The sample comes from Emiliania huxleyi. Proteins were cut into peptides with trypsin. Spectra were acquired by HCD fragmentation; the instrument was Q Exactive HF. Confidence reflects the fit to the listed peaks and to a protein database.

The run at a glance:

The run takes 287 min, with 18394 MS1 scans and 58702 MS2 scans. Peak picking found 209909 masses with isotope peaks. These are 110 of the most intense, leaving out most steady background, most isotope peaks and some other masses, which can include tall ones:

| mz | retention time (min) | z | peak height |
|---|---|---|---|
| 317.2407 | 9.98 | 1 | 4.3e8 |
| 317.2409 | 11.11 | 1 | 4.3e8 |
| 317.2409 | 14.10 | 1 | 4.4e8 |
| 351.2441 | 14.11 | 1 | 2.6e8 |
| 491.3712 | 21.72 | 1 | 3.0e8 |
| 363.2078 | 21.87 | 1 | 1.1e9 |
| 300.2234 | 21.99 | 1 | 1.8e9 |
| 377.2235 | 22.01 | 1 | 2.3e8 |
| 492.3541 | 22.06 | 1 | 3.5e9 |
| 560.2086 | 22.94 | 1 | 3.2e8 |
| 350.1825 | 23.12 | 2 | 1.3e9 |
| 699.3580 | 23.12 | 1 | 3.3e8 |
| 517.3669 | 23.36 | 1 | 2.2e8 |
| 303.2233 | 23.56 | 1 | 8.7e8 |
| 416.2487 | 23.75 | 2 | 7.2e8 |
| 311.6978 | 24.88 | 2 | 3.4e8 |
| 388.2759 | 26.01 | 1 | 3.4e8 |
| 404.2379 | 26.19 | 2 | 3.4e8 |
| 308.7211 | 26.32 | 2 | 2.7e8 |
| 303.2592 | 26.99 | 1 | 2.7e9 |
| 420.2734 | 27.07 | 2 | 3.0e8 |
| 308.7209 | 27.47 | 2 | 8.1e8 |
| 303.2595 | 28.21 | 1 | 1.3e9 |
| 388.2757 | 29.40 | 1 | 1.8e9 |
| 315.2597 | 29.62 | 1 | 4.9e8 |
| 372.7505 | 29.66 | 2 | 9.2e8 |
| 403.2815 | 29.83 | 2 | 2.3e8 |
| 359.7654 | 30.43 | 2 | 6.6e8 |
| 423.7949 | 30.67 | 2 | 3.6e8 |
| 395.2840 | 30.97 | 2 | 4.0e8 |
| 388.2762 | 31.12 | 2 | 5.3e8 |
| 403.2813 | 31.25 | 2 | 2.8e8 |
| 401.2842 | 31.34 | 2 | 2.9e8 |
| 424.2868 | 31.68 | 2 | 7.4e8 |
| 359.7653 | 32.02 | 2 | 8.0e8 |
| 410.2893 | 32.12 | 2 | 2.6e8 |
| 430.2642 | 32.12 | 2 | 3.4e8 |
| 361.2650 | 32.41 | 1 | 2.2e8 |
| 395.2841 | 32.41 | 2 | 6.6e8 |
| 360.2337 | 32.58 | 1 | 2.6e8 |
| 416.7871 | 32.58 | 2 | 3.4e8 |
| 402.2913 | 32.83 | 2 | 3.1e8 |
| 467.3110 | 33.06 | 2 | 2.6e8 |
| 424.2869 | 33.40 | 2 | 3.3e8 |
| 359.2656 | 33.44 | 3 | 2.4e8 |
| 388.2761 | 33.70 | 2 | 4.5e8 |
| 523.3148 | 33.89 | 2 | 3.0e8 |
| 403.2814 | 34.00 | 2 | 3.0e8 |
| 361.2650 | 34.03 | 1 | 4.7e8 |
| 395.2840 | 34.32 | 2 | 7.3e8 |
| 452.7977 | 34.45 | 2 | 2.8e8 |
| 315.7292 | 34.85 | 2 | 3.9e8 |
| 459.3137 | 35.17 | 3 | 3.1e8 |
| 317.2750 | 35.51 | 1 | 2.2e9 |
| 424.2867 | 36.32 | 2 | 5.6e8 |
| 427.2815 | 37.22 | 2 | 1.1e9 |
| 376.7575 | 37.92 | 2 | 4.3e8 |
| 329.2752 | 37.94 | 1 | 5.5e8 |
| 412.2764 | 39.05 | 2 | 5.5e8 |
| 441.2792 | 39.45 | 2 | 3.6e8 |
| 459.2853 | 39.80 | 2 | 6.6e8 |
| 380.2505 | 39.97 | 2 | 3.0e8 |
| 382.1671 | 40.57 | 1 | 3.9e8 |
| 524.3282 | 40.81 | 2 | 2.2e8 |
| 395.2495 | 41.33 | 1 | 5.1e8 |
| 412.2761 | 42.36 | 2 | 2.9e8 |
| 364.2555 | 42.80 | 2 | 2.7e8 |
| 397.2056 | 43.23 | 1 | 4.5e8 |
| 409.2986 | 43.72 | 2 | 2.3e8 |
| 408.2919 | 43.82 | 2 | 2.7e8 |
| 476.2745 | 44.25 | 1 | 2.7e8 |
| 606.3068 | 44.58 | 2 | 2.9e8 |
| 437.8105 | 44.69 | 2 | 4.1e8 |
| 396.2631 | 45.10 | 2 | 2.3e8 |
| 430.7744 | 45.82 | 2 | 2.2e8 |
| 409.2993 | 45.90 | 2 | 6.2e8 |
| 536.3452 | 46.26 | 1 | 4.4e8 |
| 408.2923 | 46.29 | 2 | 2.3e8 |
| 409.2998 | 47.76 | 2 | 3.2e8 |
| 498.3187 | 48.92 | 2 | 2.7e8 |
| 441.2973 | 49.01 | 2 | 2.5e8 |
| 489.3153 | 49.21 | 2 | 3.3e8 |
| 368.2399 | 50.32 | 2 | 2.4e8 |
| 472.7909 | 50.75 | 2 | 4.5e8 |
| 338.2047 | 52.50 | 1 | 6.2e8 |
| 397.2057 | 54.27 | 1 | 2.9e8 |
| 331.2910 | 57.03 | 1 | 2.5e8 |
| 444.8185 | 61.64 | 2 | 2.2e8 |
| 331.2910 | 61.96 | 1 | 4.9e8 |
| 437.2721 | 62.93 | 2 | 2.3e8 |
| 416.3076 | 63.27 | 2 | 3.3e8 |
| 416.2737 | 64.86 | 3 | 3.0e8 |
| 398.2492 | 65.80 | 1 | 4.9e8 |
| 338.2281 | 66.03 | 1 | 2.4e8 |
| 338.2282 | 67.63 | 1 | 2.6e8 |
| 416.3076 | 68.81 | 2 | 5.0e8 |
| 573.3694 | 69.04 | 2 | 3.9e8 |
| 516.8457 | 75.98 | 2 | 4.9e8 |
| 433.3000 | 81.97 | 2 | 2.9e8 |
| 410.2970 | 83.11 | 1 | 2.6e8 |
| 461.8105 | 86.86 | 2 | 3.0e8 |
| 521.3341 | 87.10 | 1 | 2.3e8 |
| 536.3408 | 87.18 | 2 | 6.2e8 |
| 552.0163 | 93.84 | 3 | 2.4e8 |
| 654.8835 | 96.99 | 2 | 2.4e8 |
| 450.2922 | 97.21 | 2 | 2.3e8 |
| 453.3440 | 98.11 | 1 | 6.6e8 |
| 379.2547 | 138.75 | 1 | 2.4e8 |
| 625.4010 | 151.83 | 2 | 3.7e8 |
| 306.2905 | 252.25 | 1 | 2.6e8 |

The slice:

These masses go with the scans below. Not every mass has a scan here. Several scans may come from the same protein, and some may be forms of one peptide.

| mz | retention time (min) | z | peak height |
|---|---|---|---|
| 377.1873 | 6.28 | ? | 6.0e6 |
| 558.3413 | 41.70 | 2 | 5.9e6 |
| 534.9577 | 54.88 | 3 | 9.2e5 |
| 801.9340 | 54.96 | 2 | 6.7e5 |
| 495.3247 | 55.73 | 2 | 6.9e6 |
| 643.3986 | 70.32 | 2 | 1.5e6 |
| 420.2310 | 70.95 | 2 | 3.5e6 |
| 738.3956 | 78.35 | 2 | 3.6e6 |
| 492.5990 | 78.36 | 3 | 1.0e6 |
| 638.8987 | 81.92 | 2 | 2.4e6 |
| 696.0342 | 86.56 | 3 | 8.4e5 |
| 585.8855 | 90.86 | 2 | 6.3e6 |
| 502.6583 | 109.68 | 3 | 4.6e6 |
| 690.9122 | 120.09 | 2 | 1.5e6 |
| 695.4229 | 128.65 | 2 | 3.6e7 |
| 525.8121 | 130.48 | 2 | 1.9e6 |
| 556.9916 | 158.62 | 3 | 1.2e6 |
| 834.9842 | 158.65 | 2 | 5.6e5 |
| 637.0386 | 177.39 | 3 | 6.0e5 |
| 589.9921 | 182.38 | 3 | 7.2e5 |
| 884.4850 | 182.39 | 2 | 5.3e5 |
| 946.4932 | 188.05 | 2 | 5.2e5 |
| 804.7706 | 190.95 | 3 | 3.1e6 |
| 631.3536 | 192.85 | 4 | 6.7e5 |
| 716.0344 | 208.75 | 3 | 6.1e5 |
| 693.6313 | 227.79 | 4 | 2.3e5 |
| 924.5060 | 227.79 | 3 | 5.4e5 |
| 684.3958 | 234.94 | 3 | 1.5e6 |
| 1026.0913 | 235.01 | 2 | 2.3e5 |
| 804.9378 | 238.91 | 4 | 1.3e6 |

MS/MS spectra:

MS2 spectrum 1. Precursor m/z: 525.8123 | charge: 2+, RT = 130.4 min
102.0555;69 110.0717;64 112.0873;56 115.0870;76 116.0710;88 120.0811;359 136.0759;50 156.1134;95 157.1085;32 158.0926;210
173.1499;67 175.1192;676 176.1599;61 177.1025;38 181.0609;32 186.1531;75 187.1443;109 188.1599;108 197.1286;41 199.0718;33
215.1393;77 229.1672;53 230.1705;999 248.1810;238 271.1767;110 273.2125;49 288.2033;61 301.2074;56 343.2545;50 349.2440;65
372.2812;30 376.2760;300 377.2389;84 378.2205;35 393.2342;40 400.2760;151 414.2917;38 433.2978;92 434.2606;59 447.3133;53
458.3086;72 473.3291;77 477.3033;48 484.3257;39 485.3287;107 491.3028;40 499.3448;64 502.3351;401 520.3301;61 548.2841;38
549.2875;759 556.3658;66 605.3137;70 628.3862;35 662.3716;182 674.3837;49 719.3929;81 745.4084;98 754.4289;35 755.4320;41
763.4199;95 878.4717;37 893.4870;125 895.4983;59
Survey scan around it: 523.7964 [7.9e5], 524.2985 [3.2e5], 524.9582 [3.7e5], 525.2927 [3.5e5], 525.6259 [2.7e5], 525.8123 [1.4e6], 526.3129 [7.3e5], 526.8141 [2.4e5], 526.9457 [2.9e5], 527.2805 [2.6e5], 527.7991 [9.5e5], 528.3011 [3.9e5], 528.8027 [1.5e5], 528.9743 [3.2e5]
Leading candidate: [TMT6plex]-FGDITLR (0.99)
From: Uncharacterized protein (EMIHUDRAFT_440037, R1DUH7)
Fragment annotation: imm. R-NH3 112.0873; imm. F 120.0811; y(1)-H2O 157.1085; y(1)-NH3 158.0926; y(1) 175.1192; internal-IT-CO 187.1443; internal-IT-H2O 197.1286; internal-IT 215.1393; cleaved tag 230.1705; y(2)-NH3 271.1767; y(2) 288.2033; a(1) 349.2440; b(1) 377.2389; b(2) 434.2606; y(4)-H2O 484.3257; y(4) 502.3351; b(3) 549.2875; b(4) 662.3716; y(6) 674.3837; b(5)-H2O 745.4084; b(5) 763.4199

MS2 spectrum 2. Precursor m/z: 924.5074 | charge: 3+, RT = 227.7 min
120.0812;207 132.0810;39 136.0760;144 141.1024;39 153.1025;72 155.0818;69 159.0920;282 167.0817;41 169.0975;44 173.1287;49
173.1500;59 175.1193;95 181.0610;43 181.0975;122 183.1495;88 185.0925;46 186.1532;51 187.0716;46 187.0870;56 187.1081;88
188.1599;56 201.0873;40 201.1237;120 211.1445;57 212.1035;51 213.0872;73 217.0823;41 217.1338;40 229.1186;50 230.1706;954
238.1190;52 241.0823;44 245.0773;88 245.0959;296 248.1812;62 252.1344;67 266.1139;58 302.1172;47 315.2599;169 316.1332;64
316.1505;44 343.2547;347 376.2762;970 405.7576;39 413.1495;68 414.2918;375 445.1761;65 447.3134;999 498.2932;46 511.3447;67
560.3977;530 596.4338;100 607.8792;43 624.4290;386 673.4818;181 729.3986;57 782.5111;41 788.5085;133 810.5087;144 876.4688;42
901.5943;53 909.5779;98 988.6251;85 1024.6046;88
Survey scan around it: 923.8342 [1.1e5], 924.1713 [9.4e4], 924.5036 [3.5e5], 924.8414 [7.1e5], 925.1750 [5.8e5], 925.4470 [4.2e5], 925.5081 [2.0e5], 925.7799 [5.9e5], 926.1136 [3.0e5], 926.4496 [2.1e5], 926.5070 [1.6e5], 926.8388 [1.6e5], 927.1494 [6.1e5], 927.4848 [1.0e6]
Leading candidate: [TMT6plex]-IAPIWVDEEGPM[Oxidation]AESLDIIAK[TMT6plex] (0.99)
From: GST N-terminal domain-containing protein (EHUX00137_LOCUS40870, A0A7S3TLZ9)
Fragment annotation: internal-AP-CO 141.1024; internal-GP 155.0818; imm. W 159.0920; internal-AP 169.0975; internal-SL-CO 173.1287; internal-PI-CO 183.1495; internal-EG 187.0716; internal-AE 201.0873; internal-SL 201.1237; internal-PI 211.1445; internal-ES 217.0823; internal-LD 229.1186; cleaved tag 230.1706; internal-DE 245.0773; internal-PM[Oxidation] 245.0959; internal-GPM[Oxidation] 302.1172; a(1) 315.2599; internal-PM[Oxidation]A 316.1332; internal-SLD 316.1505; b(1) 343.2547; y(1) 376.2762; b(2) 414.2918; internal-PM[Oxidation]AE 445.1761; y(2) 447.3134; b(3) 511.3447; y(3) 560.3977; a(4) 596.4338; b(4) 624.4290; y(4) 673.4818; a(5) 782.5111; y(5) 788.5085; b(5) 810.5087; y(6) 901.5943; b(6) 909.5779; y(7) 988.6251; b(7) 1024.6046

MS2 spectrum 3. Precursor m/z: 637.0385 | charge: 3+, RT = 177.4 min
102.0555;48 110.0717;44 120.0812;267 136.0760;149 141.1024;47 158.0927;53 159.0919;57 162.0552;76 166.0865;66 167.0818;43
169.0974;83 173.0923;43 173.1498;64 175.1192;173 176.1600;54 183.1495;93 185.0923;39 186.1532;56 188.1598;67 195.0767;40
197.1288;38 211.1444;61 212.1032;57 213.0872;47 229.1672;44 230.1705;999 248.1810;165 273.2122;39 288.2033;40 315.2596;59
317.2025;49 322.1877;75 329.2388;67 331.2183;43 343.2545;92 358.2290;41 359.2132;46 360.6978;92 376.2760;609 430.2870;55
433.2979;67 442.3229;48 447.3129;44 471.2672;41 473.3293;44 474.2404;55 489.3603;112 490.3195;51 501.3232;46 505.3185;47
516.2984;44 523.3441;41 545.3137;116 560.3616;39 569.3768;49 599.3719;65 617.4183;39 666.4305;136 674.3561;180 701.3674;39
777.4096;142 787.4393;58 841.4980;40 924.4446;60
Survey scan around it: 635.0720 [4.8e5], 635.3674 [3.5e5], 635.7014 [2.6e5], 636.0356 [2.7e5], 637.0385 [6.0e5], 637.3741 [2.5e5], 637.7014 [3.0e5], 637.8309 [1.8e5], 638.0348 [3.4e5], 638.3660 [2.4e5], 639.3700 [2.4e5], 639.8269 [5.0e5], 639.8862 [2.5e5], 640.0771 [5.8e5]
Leading candidate: [TMT6plex]-TVDELQTAGVPPLAIR (0.95)
From: Uncharacterized protein (EMIHUDRAFT_457557, R1CR99)
Fragment annotation: imm. E 102.0555; y(1)-NH3 158.0927; y(1) 175.1192; cleaved tag 230.1705; y(2) 288.2033; b(1) 331.2183; b(2) 430.2870; b(3) 545.3137; y(5) 569.3768; y(6) 666.4305; b(4) 674.3561; b(5) 787.4393

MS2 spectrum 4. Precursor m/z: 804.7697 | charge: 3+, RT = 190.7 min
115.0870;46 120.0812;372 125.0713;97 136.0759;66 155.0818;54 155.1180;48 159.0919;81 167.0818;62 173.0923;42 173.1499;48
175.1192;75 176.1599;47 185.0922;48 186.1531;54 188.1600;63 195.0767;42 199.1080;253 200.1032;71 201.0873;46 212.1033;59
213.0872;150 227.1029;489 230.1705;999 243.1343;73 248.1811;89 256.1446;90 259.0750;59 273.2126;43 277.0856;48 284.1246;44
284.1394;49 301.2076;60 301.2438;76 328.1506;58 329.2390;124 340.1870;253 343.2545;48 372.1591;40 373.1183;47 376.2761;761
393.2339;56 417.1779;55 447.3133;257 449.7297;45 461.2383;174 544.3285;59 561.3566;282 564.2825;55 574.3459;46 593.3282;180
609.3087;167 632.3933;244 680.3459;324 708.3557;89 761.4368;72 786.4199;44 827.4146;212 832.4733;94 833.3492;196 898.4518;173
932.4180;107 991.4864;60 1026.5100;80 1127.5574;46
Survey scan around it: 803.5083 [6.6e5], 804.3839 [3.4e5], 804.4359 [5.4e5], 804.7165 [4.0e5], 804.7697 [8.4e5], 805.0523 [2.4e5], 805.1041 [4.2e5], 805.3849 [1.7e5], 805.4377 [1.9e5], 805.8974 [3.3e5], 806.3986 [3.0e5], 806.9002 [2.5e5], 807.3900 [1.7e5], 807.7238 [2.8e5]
Leading candidate: [TMT6plex]-YSEAFAQTPELLAEANAK[TMT6plex] via the M+1 peak (0.99)
From: GST N-terminal domain-containing protein (EHUX00137_LOCUS40870, A0A7S3TLZ9)
Fragment annotation: imm. F 120.0812; imm. Y 136.0759; cleaved tag 230.1705; internal-TPE 328.1506; internal-PEL 340.1870; y(1) 376.2761; b(1) 393.2339; y(2) 447.3133; y(3)-NH3 544.3285; y(3) 561.3566; b(3) 609.3087; y(4) 632.3933; b(4) 680.3459; y(5) 761.4368; b(5) 827.4146; y(6) 832.4733; b(6) 898.4518; b(7) 1026.5100; b(8) 1127.5574

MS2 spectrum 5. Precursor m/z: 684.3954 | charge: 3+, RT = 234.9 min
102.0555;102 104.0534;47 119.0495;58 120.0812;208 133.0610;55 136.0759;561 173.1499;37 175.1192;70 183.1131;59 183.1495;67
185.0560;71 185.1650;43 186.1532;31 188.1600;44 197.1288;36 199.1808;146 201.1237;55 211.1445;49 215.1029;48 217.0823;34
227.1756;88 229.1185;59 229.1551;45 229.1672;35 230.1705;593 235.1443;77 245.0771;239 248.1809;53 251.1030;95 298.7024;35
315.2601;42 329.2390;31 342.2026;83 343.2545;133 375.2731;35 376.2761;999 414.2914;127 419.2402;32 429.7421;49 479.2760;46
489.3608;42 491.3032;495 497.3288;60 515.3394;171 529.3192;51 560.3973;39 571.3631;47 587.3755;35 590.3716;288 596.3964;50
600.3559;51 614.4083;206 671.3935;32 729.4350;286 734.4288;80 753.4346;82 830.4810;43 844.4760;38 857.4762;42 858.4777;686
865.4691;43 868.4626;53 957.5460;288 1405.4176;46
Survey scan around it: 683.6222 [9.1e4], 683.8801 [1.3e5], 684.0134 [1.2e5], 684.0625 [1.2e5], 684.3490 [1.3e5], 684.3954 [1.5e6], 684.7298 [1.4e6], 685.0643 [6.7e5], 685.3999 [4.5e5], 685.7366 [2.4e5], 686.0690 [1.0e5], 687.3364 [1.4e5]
Leading candidate: [TMT6plex]-LATVDEVLLDYVDK[TMT6plex] (0.99)
From: Peptidase S49 domain-containing protein (EHUX00137_LOCUS40009, A0A7S3TMA5)
Fragment annotation: imm. E 102.0555; imm. Y 136.0759; internal-TV-H2O 183.1131; internal-LL-CO 199.1808; internal-TV 201.1237; internal-VD 215.1029; internal-DE-CO 217.0823; internal-LL 227.1756; internal-EV 229.1185; cleaved tag 230.1705; internal-DE 245.0771; a(1) 315.2601; internal-EVL 342.2026; b(1) 343.2545; y(1) 376.2761; b(2) 414.2914; y(2) 491.3032; b(3)-H2O 497.3288; b(3) 515.3394; y(3) 590.3716; b(4)-H2O 596.3964; b(4) 614.4083; b(5) 729.4350; y(4) 753.4346; a(6) 830.4810; b(6) 858.4777; y(5) 868.4626; b(7) 957.5460

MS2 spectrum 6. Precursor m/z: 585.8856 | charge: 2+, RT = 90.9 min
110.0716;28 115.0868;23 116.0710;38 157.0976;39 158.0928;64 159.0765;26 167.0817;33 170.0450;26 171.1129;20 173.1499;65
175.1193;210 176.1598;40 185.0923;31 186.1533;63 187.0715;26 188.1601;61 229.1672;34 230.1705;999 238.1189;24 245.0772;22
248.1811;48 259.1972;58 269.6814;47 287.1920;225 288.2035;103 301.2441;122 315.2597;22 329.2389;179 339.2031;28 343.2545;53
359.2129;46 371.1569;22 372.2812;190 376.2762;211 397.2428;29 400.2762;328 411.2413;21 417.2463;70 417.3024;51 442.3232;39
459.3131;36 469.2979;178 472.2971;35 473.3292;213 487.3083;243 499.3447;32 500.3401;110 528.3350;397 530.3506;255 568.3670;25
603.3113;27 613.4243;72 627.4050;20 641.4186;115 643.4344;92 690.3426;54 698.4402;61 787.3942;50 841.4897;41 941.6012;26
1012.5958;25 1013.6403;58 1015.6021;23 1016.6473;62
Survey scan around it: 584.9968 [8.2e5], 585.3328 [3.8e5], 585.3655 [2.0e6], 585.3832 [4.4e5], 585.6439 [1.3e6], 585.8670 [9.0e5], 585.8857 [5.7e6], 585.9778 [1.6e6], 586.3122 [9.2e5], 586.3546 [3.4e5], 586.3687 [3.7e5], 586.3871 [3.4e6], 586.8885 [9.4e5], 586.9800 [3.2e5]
Leading candidate: [TMT6plex]-GLQIGPK[TMT6plex] (0.80)
From: GST N-terminal domain-containing protein (EHUX00137_LOCUS40870, A0A7S3TLZ9), if the peptide is right
Fragment annotation: cleaved tag 230.1705; a(1) 259.1972; b(1) 287.1920; a(2) 372.2812; y(1) 376.2762; b(2) 400.2762; y(2) 473.3292; a(3) 500.3401; b(3) 528.3350; y(3) 530.3506; a(4) 613.4243; b(4) 641.4186; y(4) 643.4344; b(5) 698.4402

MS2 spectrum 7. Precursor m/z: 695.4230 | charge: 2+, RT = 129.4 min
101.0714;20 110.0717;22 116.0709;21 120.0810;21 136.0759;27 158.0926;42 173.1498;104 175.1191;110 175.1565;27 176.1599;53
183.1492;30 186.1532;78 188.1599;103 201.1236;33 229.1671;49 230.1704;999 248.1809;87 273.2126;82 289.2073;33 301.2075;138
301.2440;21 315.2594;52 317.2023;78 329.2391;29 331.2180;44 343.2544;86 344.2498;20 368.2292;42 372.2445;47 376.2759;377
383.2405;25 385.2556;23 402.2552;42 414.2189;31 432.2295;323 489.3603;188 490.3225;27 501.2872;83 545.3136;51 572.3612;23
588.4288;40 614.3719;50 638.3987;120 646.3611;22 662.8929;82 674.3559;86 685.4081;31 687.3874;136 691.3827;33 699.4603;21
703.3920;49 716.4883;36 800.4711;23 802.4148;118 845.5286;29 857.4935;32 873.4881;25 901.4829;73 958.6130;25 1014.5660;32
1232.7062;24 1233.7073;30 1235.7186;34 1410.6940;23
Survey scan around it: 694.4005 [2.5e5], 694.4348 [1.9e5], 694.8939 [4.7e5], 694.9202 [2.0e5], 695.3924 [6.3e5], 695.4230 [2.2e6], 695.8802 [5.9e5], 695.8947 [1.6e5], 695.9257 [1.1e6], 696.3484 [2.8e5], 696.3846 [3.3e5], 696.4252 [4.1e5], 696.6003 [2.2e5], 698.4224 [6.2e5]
Leading candidate: [TMT6plex]-SDIEQVLK[TMT6plex] (0.99)
From: Peptidase S49 domain-containing protein (EHUX00137_LOCUS40009, A0A7S3TMA5)
Fragment annotation: imm. Q 101.0714; cleaved tag 230.1704; a(1) 289.2073; b(1) 317.2023; y(1) 376.2759; b(2)-H2O 414.2189; b(2) 432.2295; y(2) 489.3603; b(3) 545.3136; y(3) 588.4288; a(4) 646.3611; b(4) 674.3559; y(4)-NH3 699.4603; y(4) 716.4883; b(5) 802.4148; y(5) 845.5286; a(6) 873.4881; b(6) 901.4829; y(6) 958.6130; b(7) 1014.5660

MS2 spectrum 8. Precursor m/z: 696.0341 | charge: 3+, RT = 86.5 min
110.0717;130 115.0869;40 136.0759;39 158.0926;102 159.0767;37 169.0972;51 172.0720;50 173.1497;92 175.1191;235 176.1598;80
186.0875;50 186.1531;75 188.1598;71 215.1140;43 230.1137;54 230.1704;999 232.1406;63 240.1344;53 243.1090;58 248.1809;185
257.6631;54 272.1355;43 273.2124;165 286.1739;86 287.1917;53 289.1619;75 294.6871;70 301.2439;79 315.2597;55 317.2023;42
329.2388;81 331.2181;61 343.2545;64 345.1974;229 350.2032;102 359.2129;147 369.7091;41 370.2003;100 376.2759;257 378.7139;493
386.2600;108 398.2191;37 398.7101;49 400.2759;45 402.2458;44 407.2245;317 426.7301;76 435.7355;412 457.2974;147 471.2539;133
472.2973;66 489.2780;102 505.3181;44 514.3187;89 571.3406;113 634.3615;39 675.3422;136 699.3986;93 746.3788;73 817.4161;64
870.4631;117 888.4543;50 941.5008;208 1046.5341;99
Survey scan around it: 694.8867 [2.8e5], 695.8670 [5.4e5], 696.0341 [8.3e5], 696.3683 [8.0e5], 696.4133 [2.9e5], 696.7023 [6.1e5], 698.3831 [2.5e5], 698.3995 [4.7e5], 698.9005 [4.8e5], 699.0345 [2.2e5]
Leading candidate: [TMT6plex]-GVAGGQGGGAVSAAAAGESLGGR (0.99)
From: Peptidase S49 domain-containing protein (EHUX00137_LOCUS40009, A0A7S3TMA5)
Fragment annotation: y(1)-NH3 158.0926; internal-GGG 172.0720; y(1) 175.1191; internal-AGG 186.0875; y(2)-NH3 215.1140; internal-SAA 230.1137; cleaved tag 230.1704; y(2) 232.1406; internal-GGQ 243.1090; y(3)-NH3 272.1355; b(1) 287.1917; y(3) 289.1619; b(2) 386.2600; y(4) 402.2458; b(3) 457.2974; y(5) 489.2780; b(4) 514.3187; b(5) 571.3406; y(7) 675.3422; b(6) 699.3986; y(8) 746.3788; y(9) 817.4161; b(9) 870.4631; y(10) 888.4543; b(10) 941.5008

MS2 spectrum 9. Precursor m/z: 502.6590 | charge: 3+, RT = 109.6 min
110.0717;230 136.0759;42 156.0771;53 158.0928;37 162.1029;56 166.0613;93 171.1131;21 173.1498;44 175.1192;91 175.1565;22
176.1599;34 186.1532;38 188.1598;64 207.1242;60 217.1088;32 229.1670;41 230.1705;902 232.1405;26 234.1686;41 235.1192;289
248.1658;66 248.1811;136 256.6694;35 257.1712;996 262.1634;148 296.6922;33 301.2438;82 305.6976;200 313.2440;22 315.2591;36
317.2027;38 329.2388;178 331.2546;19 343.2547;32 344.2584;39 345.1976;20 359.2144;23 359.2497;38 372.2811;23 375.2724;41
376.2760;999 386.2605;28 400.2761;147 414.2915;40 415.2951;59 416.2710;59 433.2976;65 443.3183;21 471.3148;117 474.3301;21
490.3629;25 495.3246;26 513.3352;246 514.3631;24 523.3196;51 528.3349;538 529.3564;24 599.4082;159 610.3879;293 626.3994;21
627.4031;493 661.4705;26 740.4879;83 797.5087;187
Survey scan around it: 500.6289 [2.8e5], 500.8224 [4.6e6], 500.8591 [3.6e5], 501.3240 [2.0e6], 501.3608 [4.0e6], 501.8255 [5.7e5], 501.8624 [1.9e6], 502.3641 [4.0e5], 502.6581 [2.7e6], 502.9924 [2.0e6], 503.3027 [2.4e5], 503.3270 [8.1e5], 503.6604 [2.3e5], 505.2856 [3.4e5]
Leading candidate: [TMT6plex]-VAAGVLGVPHK[TMT6plex] (0.99)
From: GST N-terminal domain-containing protein (EHUX00137_LOCUS40870, A0A7S3TLZ9)
Fragment annotation: imm. H 110.0717; internal-LG 171.1131; internal-PH-CO 207.1242; cleaved tag 230.1705; internal-PH 235.1192; y(2) 2+ 257.1712; a(1) 301.2438; y(3) 2+ 305.6976; b(1) 329.2388; y(1)-NH3 359.2497; a(2) 372.2811; y(1) 376.2760; b(2) 400.2761; a(3) 443.3183; b(3) 471.3148; y(2)-H2O 495.3246; y(2) 513.3352; b(4) 528.3349; a(5) 599.4082; y(3) 610.3879; b(5) 627.4031; b(6) 740.4879; b(7) 797.5087

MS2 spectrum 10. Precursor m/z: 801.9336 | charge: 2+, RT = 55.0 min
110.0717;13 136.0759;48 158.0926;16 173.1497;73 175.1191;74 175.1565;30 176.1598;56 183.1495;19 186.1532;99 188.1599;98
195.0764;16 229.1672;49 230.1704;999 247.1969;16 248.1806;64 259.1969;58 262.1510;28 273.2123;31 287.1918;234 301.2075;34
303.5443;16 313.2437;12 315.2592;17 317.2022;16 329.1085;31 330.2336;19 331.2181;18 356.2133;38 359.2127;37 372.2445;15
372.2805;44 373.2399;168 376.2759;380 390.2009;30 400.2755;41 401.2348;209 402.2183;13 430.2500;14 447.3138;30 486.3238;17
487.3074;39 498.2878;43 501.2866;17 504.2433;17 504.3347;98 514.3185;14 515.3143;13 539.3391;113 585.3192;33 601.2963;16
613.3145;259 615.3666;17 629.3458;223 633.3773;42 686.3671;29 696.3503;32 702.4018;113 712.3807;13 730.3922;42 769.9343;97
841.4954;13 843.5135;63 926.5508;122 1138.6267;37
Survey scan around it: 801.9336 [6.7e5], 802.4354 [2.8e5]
Leading candidate: [TMT6plex]-GNPDM[Oxidation]PLEQK[TMT6plex] (0.95)
From: GST N-terminal domain-containing protein (EHUX00137_LOCUS40870, A0A7S3TLZ9)
Fragment annotation: cleaved tag 230.1704; a(1) 259.1969; b(1) 287.1918; a(2) 373.2399; y(1) 376.2759; b(2) 401.2348; y(2)-H2O 486.3238; y(2)-NH3 487.3074; b(3) 498.2878; y(2) 504.3347; a(4) 585.3192; b(4) 613.3145; y(3)-H2O 615.3666; y(3) 633.3773; b(5)-CH4SO 696.3503; p-CH4SO 2+ 769.9343; y(5) 843.5135; y(6)-CH4SO 926.5508; y(8)-CH4SO 1138.6267

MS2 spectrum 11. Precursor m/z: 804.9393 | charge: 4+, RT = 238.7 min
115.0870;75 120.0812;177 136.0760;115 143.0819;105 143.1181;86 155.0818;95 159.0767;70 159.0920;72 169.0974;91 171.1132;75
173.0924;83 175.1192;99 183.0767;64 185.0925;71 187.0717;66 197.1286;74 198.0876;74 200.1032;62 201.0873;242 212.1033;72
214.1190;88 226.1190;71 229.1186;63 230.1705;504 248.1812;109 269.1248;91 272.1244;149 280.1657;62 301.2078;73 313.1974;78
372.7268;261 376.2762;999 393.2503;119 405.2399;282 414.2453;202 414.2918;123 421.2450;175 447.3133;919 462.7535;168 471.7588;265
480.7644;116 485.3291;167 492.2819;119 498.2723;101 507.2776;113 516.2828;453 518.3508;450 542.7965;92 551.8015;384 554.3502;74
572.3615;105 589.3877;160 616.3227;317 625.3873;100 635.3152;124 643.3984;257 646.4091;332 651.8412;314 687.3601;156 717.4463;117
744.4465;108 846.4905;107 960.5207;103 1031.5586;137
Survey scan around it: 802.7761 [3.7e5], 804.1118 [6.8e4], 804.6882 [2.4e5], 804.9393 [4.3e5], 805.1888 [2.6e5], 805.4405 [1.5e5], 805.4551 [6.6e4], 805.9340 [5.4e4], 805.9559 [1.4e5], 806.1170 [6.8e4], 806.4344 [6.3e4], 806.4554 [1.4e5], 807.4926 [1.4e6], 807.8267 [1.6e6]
Leading candidate: [TMT6plex]-AIASATTDAAEAAAAAVLDAGGTAVEAGAAAK[TMT6plex] via the M+1 peak (0.90)
From: Uncharacterized protein (EMIHUDRAFT_440037, R1DUH7)
Fragment annotation: internal-AGA 200.1032; internal-AAA 214.1190; cleaved tag 230.1705; internal-AAE 272.1244; b(1) 301.2078; y(1) 376.2762; b(2) 414.2918; y(2) 447.3133; b(3) 485.3291; y(3) 518.3508; b(4)-H2O 554.3502; b(4) 572.3615; y(4) 589.3877; b(5)-H2O 625.3873; b(5) 643.3984; y(5) 646.4091; y(6) 717.4463; b(6) 744.4465; y(7) 846.4905; b(8) 960.5207; b(9) 1031.5586

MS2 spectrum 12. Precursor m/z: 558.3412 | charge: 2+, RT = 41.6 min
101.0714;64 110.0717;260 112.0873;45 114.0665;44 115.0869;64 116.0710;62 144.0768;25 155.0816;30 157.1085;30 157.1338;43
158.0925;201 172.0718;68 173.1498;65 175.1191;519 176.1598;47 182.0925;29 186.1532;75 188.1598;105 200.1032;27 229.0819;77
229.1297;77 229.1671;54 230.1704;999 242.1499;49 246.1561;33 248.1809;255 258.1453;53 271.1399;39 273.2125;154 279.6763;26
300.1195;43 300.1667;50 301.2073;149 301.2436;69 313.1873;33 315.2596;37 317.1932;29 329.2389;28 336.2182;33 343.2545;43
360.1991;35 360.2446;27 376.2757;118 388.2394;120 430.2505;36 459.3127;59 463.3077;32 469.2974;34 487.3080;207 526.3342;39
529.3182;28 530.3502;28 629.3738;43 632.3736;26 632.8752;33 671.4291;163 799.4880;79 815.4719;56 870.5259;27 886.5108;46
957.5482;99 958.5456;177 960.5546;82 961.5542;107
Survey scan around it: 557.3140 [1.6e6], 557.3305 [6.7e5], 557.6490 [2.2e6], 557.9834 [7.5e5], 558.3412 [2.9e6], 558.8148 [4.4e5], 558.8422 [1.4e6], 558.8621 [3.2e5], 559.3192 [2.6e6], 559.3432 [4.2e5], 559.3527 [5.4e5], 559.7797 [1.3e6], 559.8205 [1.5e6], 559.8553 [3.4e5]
Leading candidate: [TMT6plex]-ASVLAGAAAR (0.99)
From: Uncharacterized protein (EHUX00137_LOCUS3698, A0A7S3VZ77)
Fragment annotation: imm. R-NH3 112.0873; y(1)-H2O 157.1085; y(1)-NH3 158.0925; y(1) 175.1191; internal-AGA 200.1032; y(2)-NH3 229.1297; cleaved tag 230.1704; internal-LAG 242.1499; y(2) 246.1561; internal-AGAA 271.1399; a(1) 273.2125; y(3)-NH3 300.1667; b(1) 301.2073; internal-LAGA 313.1873; y(3) 317.1932; a(2) 360.2446; b(2) 388.2394; a(3) 459.3127; b(3)-H2O 469.2974; b(3) 487.3080; y(7) 629.3738; b(5) 671.4291; b(7) 799.4880; y(9) 815.4719; b(8) 870.5259

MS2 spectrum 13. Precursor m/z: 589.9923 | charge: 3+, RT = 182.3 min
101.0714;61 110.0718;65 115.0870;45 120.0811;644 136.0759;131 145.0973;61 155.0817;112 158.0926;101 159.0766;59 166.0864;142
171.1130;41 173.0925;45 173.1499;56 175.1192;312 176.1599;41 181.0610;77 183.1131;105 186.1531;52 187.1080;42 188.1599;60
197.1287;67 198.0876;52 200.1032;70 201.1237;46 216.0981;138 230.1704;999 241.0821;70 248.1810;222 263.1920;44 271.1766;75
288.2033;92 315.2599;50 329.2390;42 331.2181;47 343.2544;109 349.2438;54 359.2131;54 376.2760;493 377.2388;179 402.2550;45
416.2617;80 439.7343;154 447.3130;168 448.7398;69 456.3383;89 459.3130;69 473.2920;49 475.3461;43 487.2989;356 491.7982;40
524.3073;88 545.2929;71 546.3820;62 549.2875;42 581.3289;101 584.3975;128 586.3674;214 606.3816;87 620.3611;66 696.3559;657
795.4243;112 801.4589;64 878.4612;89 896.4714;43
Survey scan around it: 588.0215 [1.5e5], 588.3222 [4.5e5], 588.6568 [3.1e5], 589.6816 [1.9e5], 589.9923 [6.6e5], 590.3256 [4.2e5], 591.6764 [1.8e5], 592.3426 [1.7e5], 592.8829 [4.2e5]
Leading candidate: [TMT6plex]-FFGDVTASQVAQLR (0.99)
From: Peptidase S49 domain-containing protein (EHUX00137_LOCUS40009, A0A7S3TMA5)
Fragment annotation: imm. Q 101.0714; imm. F 120.0811; internal-TA-CO 145.0973; internal-TA-H2O 155.0817; y(1)-NH3 158.0926; internal-AS 159.0766; internal-VA 171.1130; internal-TA 173.0925; y(1) 175.1192; internal-VT-H2O 183.1131; internal-SQ-H2O 198.0876; internal-AQ 200.1032; internal-VT 201.1237; internal-SQ 216.0981; cleaved tag 230.1704; y(2)-NH3 271.1766; y(2) 288.2033; a(1) 349.2438; b(1) 377.2388; y(3) 416.2617; y(4) 487.2989; b(2) 524.3073; b(3) 581.3289; y(5) 586.3674; b(4) 696.3559; b(5) 795.4243; y(7) 801.4589; b(6)-H2O 878.4612; b(6) 896.4714

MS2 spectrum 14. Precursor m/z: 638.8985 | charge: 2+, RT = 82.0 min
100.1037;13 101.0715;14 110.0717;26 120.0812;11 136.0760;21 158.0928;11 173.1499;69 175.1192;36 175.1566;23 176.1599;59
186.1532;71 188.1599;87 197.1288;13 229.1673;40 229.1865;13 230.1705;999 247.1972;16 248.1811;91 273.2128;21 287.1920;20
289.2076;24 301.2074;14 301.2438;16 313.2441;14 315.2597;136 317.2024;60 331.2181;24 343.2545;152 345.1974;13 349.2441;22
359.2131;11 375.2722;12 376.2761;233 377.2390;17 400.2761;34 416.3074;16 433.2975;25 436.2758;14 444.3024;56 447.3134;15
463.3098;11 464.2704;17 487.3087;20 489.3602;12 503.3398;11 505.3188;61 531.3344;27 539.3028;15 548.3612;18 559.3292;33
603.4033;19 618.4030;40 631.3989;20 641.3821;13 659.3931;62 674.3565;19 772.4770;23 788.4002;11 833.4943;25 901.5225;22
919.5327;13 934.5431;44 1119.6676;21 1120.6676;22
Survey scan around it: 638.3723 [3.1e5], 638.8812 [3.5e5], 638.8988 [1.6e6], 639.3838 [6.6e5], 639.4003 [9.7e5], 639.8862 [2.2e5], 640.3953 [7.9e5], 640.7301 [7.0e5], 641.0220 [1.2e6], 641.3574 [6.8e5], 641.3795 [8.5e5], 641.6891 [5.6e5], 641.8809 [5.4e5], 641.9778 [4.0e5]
Leading candidate: [TMT6plex]-LTSQIEK[TMT6plex] (0.99)
From: Peptidase S49 domain-containing protein (EHUX00137_LOCUS40009, A0A7S3TMA5)
Fragment annotation: imm. Q 101.0715; cleaved tag 230.1705; a(1) 315.2597; b(1) 343.2545; y(1) 376.2761; a(2) 416.3074; b(2) 444.3024; y(2)-H2O 487.3087; a(3) 503.3398; y(2) 505.3188; b(3) 531.3344; y(3) 618.4030; a(4) 631.3989; b(4)-H2O 641.3821; b(4) 659.3931; b(5) 772.4770; y(5) 833.4943; b(6) 901.5225; y(6) 934.5431

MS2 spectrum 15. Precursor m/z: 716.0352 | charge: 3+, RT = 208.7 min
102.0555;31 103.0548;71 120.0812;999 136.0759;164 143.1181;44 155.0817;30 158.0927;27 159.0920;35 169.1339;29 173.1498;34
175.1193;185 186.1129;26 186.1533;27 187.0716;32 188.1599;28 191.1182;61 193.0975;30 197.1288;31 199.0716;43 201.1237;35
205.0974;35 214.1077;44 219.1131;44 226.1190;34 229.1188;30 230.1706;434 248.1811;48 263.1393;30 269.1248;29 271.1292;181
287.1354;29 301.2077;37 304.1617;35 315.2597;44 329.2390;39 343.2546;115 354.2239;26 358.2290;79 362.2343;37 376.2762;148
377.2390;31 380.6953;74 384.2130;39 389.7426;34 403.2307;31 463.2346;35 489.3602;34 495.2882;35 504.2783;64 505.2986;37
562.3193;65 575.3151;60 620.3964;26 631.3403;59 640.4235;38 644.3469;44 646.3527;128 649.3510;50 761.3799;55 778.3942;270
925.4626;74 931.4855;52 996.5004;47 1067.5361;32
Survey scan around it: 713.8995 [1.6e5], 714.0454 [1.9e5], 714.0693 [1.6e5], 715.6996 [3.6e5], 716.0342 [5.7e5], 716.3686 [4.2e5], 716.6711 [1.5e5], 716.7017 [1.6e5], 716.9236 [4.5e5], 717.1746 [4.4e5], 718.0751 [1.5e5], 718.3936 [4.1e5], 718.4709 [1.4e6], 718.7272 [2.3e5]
Leading candidate: [TMT6plex]-QFGSEFAAFGLDAATVER via the M+1 peak (0.99)
From: Peptidase S49 domain-containing protein (EHUX00137_LOCUS40009, A0A7S3TMA5)
Fragment annotation: imm. E 102.0555; imm. F 120.0812; y(1)-NH3 158.0927; y(1) 175.1193; internal-DA 187.0716; internal-FA-CO 191.1182; internal-TV 201.1237; internal-FG 205.0974; internal-FA 219.1131; internal-LD 229.1188; cleaved tag 230.1706; y(2)-NH3 287.1354; y(2) 304.1617; b(1) 358.2290; y(3) 403.2307; y(4) 504.2783; b(2) 505.2986; b(3) 562.3193; y(5) 575.3151; b(4)-H2O 631.3403; y(6) 646.3527; b(4) 649.3510; y(7) 761.3799; b(5) 778.3942; b(6) 925.4626; y(9) 931.4855; b(7) 996.5004; b(8) 1067.5361

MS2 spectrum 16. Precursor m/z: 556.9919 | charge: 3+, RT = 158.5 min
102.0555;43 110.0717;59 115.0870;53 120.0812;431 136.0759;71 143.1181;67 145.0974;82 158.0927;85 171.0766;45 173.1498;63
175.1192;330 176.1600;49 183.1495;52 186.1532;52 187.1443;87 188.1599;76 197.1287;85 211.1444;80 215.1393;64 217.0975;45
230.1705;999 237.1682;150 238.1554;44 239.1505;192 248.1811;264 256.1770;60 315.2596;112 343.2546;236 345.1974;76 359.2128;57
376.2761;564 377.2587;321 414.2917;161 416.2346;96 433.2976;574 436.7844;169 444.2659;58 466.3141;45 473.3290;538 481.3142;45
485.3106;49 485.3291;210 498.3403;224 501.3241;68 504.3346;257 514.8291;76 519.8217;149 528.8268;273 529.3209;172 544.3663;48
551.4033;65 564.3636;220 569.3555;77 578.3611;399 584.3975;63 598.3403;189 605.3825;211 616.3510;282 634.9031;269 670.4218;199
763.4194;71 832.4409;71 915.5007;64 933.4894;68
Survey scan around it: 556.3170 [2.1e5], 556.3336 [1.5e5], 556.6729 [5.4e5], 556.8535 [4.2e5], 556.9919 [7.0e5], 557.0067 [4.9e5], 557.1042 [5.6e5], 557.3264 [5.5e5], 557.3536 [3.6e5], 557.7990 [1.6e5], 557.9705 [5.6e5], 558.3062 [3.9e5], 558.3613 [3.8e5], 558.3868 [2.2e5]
Leading candidate: [TMT6plex]-EGISFSTITAGK[TMT6plex] (0.99)
From: Peptidase S49 domain-containing protein (EHUX00137_LOCUS40009, A0A7S3TMA5)
Fragment annotation: imm. E 102.0555; imm. F 120.0812; cleaved tag 230.1705; b(1) 359.2128; y(1) 376.2761; b(2) 416.2346; y(2) 433.2976; a(3) 501.3241; y(3) 504.3346; b(3) 529.3209; b(4)-H2O 598.3403; y(4) 605.3825; b(4) 616.3510; b(5) 763.4194; b(6)-H2O 832.4409; b(7)-H2O 933.4894
Probably co-isolated: [TMT6plex]-LAAVTDDVRPLIR, 3+, precursor 556.67. Ions: y(1) 175.1192; b(2) 414.2917; b(3) 485.3291; y(4) 498.3403; b(4) 584.3975; b(7) 915.5007

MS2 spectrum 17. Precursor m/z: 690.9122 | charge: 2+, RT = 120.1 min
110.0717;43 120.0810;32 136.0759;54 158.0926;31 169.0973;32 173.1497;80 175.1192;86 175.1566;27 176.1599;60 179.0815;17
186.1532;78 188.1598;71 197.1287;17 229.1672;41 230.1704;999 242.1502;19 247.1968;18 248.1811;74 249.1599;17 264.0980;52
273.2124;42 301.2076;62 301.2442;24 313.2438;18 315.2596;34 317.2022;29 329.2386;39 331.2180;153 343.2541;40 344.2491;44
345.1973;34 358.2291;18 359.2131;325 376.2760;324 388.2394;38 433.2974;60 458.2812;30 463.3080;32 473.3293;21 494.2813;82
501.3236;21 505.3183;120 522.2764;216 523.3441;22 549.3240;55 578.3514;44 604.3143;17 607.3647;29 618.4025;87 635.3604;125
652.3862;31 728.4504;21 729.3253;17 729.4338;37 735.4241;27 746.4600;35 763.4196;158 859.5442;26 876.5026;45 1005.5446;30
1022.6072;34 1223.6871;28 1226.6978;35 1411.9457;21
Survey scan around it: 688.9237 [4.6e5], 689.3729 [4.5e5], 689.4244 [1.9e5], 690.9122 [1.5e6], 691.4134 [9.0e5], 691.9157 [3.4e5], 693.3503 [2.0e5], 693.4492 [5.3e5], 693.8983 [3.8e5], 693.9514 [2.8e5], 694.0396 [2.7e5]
Leading candidate: [TMT6plex]-EYLQIEK[TMT6plex] (0.99)
From: Peptidase S49 domain-containing protein (EHUX00137_LOCUS40009, A0A7S3TMA5)
Fragment annotation: imm. Y 136.0759; cleaved tag 230.1704; internal-LQ 242.1502; a(1) 331.2180; b(1) 359.2131; y(1) 376.2760; a(2) 494.2813; y(2) 505.3183; b(2) 522.2764; a(3) 607.3647; y(3) 618.4025; b(3) 635.3604; y(4)-H2O 728.4504; y(4)-NH3 729.4338; a(4) 735.4241; y(4) 746.4600; b(4) 763.4196; y(5) 859.5442; b(5) 876.5026; b(6) 1005.5446; y(6) 1022.6072

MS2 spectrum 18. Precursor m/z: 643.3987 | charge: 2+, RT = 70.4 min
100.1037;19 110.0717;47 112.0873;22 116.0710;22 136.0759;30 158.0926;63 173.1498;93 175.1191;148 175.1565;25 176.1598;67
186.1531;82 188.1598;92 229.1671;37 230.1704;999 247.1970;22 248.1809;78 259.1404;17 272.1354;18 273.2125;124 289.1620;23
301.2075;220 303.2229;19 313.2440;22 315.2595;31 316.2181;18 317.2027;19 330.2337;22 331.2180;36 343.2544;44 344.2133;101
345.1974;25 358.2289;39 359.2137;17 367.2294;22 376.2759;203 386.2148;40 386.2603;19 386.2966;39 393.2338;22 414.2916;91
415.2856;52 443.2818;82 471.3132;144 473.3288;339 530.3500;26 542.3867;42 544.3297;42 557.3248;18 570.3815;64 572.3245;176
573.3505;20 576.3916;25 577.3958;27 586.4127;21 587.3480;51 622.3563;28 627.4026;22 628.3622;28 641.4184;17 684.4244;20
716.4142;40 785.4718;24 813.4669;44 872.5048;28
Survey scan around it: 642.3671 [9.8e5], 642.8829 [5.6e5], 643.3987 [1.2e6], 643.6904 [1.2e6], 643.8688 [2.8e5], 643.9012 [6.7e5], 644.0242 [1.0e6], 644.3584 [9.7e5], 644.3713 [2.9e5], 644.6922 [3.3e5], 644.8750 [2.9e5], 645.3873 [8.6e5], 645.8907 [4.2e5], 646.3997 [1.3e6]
Leading candidate: [TMT6plex]-ALGVGGEPK[TMT6plex] (0.99)
From: Peptidase S49 domain-containing protein (EHUX00137_LOCUS40009, A0A7S3TMA5)
Fragment annotation: cleaved tag 230.1704; a(1) 273.2125; b(1) 301.2075; y(1) 376.2759; a(2) 386.2966; b(2) 414.2916; b(3) 471.3132; y(2) 473.3288; a(4) 542.3867; b(4) 570.3815; b(5) 627.4026; b(6) 684.4244; y(5) 716.4142; a(7) 785.4718; b(7) 813.4669; y(7) 872.5048

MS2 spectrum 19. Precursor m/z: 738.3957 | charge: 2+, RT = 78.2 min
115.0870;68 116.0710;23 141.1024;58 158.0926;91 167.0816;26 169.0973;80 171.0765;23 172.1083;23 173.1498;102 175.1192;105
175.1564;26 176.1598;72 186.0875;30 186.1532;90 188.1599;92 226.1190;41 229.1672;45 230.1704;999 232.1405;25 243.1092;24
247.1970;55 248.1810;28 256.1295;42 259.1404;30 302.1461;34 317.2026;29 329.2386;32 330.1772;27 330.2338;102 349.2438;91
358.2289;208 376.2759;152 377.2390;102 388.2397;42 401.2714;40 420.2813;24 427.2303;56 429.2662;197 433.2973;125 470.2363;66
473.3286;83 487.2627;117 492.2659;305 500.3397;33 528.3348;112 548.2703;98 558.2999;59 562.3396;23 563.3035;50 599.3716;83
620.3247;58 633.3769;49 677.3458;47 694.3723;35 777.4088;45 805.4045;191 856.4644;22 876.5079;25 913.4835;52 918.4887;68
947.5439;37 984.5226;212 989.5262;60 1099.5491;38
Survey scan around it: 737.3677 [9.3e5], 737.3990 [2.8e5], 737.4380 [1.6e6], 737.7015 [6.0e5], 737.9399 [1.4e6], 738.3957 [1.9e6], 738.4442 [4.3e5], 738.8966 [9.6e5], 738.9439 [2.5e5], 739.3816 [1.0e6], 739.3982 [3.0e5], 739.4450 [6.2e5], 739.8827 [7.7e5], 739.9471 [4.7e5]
Leading candidate: [TMT6plex]-FDAGGQIAPASGR (0.99)
From: GST N-terminal domain-containing protein (EHUX00137_LOCUS40870, A0A7S3TLZ9)
Fragment annotation: y(1)-NH3 158.0926; y(1) 175.1192; internal-AGG 186.0875; cleaved tag 230.1704; y(2) 232.1405; internal-GGQ 243.1092; internal-PAS 256.1295; y(3)-NH3 302.1461; a(1) 349.2438; b(1) 377.2390; y(5)-NH3 470.2363; y(5) 487.2627; b(2) 492.2659; y(6) 558.2999; b(3) 563.3035; b(4) 620.3247; b(5) 677.3458; a(6) 777.4088; b(6) 805.4045; y(9) 856.4644; y(10) 913.4835; b(7) 918.4887; y(11) 984.5226; b(8) 989.5262; y(12) 1099.5491
Probably co-isolated: [TMT6plex]-QAVALEAEGK[TMT6plex], 2+, precursor 737.44. Ions: y(1) 376.2759; b(2) 429.2662; y(2) 433.2973; b(3) 528.3348; y(3) 562.3396; b(4) 599.3716; y(4) 633.3769

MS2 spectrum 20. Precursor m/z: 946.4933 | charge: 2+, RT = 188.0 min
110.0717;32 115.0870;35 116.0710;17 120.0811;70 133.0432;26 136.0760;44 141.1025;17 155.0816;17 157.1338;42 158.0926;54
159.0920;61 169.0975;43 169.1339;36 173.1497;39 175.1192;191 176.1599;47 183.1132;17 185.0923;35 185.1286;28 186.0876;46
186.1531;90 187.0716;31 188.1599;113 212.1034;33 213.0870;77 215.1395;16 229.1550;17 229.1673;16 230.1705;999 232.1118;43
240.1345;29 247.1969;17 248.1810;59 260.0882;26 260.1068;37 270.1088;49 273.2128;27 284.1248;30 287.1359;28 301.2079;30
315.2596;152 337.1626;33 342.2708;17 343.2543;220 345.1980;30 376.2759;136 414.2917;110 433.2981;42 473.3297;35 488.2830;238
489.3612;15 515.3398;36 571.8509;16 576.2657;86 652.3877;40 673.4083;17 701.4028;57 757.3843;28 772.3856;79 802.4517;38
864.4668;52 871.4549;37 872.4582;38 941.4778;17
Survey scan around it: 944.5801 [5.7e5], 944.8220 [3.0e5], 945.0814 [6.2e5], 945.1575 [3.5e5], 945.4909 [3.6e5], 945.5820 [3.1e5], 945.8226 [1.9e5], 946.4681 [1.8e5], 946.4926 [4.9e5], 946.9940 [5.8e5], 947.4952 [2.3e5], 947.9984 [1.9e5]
Leading candidate: [TMT6plex]-IATGETWFGPDALER (0.90)
From: Peptidase S49 domain-containing protein (EHUX00137_LOCUS40009, A0A7S3TMA5)
Fragment annotation: imm. F 120.0811; y(1)-NH3 158.0926; imm. W 159.0920; y(1) 175.1192; cleaved tag 230.1705; internal-GPD 270.1088; internal-PDA 284.1248; y(2)-NH3 287.1359; a(1) 315.2596; b(1) 343.2543; b(2) 414.2917; y(4) 488.2830; b(3) 515.3398; a(5) 673.4083; b(5) 701.4028; y(7) 757.3843; b(6) 802.4517

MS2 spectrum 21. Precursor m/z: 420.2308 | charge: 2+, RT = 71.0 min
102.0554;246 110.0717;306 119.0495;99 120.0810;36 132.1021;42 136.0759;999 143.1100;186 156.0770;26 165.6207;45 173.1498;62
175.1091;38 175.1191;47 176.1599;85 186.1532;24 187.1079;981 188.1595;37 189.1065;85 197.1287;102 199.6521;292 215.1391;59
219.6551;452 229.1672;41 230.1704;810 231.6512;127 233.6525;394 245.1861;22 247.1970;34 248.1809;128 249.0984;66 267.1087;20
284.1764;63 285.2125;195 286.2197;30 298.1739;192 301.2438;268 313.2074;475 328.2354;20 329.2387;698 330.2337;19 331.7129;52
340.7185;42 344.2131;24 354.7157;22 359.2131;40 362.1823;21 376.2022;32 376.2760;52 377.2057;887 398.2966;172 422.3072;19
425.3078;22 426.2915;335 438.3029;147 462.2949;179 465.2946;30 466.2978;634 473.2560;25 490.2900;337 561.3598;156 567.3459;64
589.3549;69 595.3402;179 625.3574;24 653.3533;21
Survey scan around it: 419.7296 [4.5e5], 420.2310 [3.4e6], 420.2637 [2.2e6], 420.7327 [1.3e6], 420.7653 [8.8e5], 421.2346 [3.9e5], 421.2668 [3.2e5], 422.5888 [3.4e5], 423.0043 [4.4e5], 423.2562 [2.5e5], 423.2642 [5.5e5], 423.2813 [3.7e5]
Leading candidate: none found

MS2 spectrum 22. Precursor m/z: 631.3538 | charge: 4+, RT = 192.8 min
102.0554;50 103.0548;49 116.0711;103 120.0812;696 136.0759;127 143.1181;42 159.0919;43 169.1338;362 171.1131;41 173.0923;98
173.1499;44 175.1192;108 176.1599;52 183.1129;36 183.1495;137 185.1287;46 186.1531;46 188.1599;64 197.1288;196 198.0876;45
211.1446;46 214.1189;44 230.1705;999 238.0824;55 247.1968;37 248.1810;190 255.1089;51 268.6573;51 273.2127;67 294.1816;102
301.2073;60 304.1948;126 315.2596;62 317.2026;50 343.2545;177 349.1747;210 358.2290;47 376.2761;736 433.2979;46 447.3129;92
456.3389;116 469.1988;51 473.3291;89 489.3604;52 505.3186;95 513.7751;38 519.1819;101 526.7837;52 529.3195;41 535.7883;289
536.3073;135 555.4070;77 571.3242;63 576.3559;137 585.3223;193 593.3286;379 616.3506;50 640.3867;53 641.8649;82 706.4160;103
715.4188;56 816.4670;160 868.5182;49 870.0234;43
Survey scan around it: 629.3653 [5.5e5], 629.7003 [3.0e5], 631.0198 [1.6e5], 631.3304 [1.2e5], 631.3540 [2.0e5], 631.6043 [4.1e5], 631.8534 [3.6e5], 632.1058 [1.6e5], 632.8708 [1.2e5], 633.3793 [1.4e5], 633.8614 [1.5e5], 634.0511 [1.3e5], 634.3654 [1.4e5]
Leading candidate: unidentified

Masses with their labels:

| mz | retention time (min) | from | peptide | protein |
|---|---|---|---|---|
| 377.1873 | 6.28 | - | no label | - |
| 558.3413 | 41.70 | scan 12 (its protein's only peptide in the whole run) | [TMT6plex]-ASVLAGAAAR | Uncharacterized protein (A0A7S3VZ77) (rests on one peptide) |
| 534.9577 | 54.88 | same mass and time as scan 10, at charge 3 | [TMT6plex]-GNPDM[Oxidation]PLEQK[TMT6plex] | GST N-terminal domain-containing protein (A0A7S3TLZ9) |
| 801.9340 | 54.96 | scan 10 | [TMT6plex]-GNPDM[Oxidation]PLEQK[TMT6plex] | GST N-terminal domain-containing protein (A0A7S3TLZ9) |
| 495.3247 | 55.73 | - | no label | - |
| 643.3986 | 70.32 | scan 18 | [TMT6plex]-ALGVGGEPK[TMT6plex] | Peptidase S49 domain-containing protein (A0A7S3TMA5) |
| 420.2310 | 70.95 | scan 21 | no label | - |
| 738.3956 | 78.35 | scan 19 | [TMT6plex]-FDAGGQIAPASGR | GST N-terminal domain-containing protein (A0A7S3TLZ9) |
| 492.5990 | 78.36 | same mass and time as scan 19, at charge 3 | [TMT6plex]-FDAGGQIAPASGR | GST N-terminal domain-containing protein (A0A7S3TLZ9) |
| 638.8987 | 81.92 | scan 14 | [TMT6plex]-LTSQIEK[TMT6plex] | Peptidase S49 domain-containing protein (A0A7S3TMA5) |
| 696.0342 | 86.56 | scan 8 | [TMT6plex]-GVAGGQGGGAVSAAAAGESLGGR | Peptidase S49 domain-containing protein (A0A7S3TMA5) |
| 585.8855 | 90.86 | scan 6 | [TMT6plex]-GLQIGPK[TMT6plex] (uncertain) | GST N-terminal domain-containing protein (A0A7S3TLZ9), if the peptide is right |
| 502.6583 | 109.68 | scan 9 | [TMT6plex]-VAAGVLGVPHK[TMT6plex] | GST N-terminal domain-containing protein (A0A7S3TLZ9) |
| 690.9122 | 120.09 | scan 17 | [TMT6plex]-EYLQIEK[TMT6plex] | Peptidase S49 domain-containing protein (A0A7S3TMA5) |
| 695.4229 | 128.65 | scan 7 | [TMT6plex]-SDIEQVLK[TMT6plex] | Peptidase S49 domain-containing protein (A0A7S3TMA5) |
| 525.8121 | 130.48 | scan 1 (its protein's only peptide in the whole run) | [TMT6plex]-FGDITLR | Uncharacterized protein (R1DUH7) (rests on one peptide) |
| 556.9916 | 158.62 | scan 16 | [TMT6plex]-EGISFSTITAGK[TMT6plex] | Peptidase S49 domain-containing protein (A0A7S3TMA5) |
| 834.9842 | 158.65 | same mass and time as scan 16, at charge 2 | [TMT6plex]-EGISFSTITAGK[TMT6plex] | Peptidase S49 domain-containing protein (A0A7S3TMA5) |
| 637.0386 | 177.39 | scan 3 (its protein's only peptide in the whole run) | [TMT6plex]-TVDELQTAGVPPLAIR | Uncharacterized protein (R1CR99) (rests on one peptide) |
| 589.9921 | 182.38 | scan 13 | [TMT6plex]-FFGDVTASQVAQLR | Peptidase S49 domain-containing protein (A0A7S3TMA5) |
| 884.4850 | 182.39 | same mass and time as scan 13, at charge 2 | [TMT6plex]-FFGDVTASQVAQLR | Peptidase S49 domain-containing protein (A0A7S3TMA5) |
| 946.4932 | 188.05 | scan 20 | [TMT6plex]-IATGETWFGPDALER | Peptidase S49 domain-containing protein (A0A7S3TMA5) |
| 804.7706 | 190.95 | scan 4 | [TMT6plex]-YSEAFAQTPELLAEANAK[TMT6plex] via the M+1 peak | GST N-terminal domain-containing protein (A0A7S3TLZ9) |
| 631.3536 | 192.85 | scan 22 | no label | - |
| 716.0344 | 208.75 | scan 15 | [TMT6plex]-QFGSEFAAFGLDAATVER via the M+1 peak | Peptidase S49 domain-containing protein (A0A7S3TMA5) |
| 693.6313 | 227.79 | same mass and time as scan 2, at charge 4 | [TMT6plex]-IAPIWVDEEGPM[Oxidation]AESLDIIAK[TMT6plex] | GST N-terminal domain-containing protein (A0A7S3TLZ9) |
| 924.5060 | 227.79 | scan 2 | [TMT6plex]-IAPIWVDEEGPM[Oxidation]AESLDIIAK[TMT6plex] | GST N-terminal domain-containing protein (A0A7S3TLZ9) |
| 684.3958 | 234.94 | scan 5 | [TMT6plex]-LATVDEVLLDYVDK[TMT6plex] | Peptidase S49 domain-containing protein (A0A7S3TMA5) |
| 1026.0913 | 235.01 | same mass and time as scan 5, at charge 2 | [TMT6plex]-LATVDEVLLDYVDK[TMT6plex] | Peptidase S49 domain-containing protein (A0A7S3TMA5) |
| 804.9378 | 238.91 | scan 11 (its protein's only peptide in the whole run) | [TMT6plex]-AIASATTDAAEAAAAAVLDAGGTAVEAGAAAK[TMT6plex] via the M+1 peak | Uncharacterized protein (R1DUH7) (rests on one peptide) |

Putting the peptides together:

- Scans 1 and 11: 2 peptides of Uncharacterized protein (EMIHUDRAFT_440037, R1DUH7). These scans cover residues 61-67 and 86-117 of its 194 residues.
- Scans 2, 4, 9, 10 and 19: 5 peptides of GST N-terminal domain-containing protein (EHUX00137_LOCUS40870, A0A7S3TLZ9). These scans cover residues 55-65, 116-149, 204-213 and 217-234 of its 301 residues. Scan 6 may belong here too.
- Scans 5, 7, 8, 13, 14, 15, 16, 17, 18 and 20: 10 peptides of Peptidase S49 domain-containing protein (EHUX00137_LOCUS40009, A0A7S3TMA5). These scans cover residues 144-159, 193-210, 225-231, 337-359, 385-398, 497-508, 529-536, 554-568 and 574-587 of its 695 residues.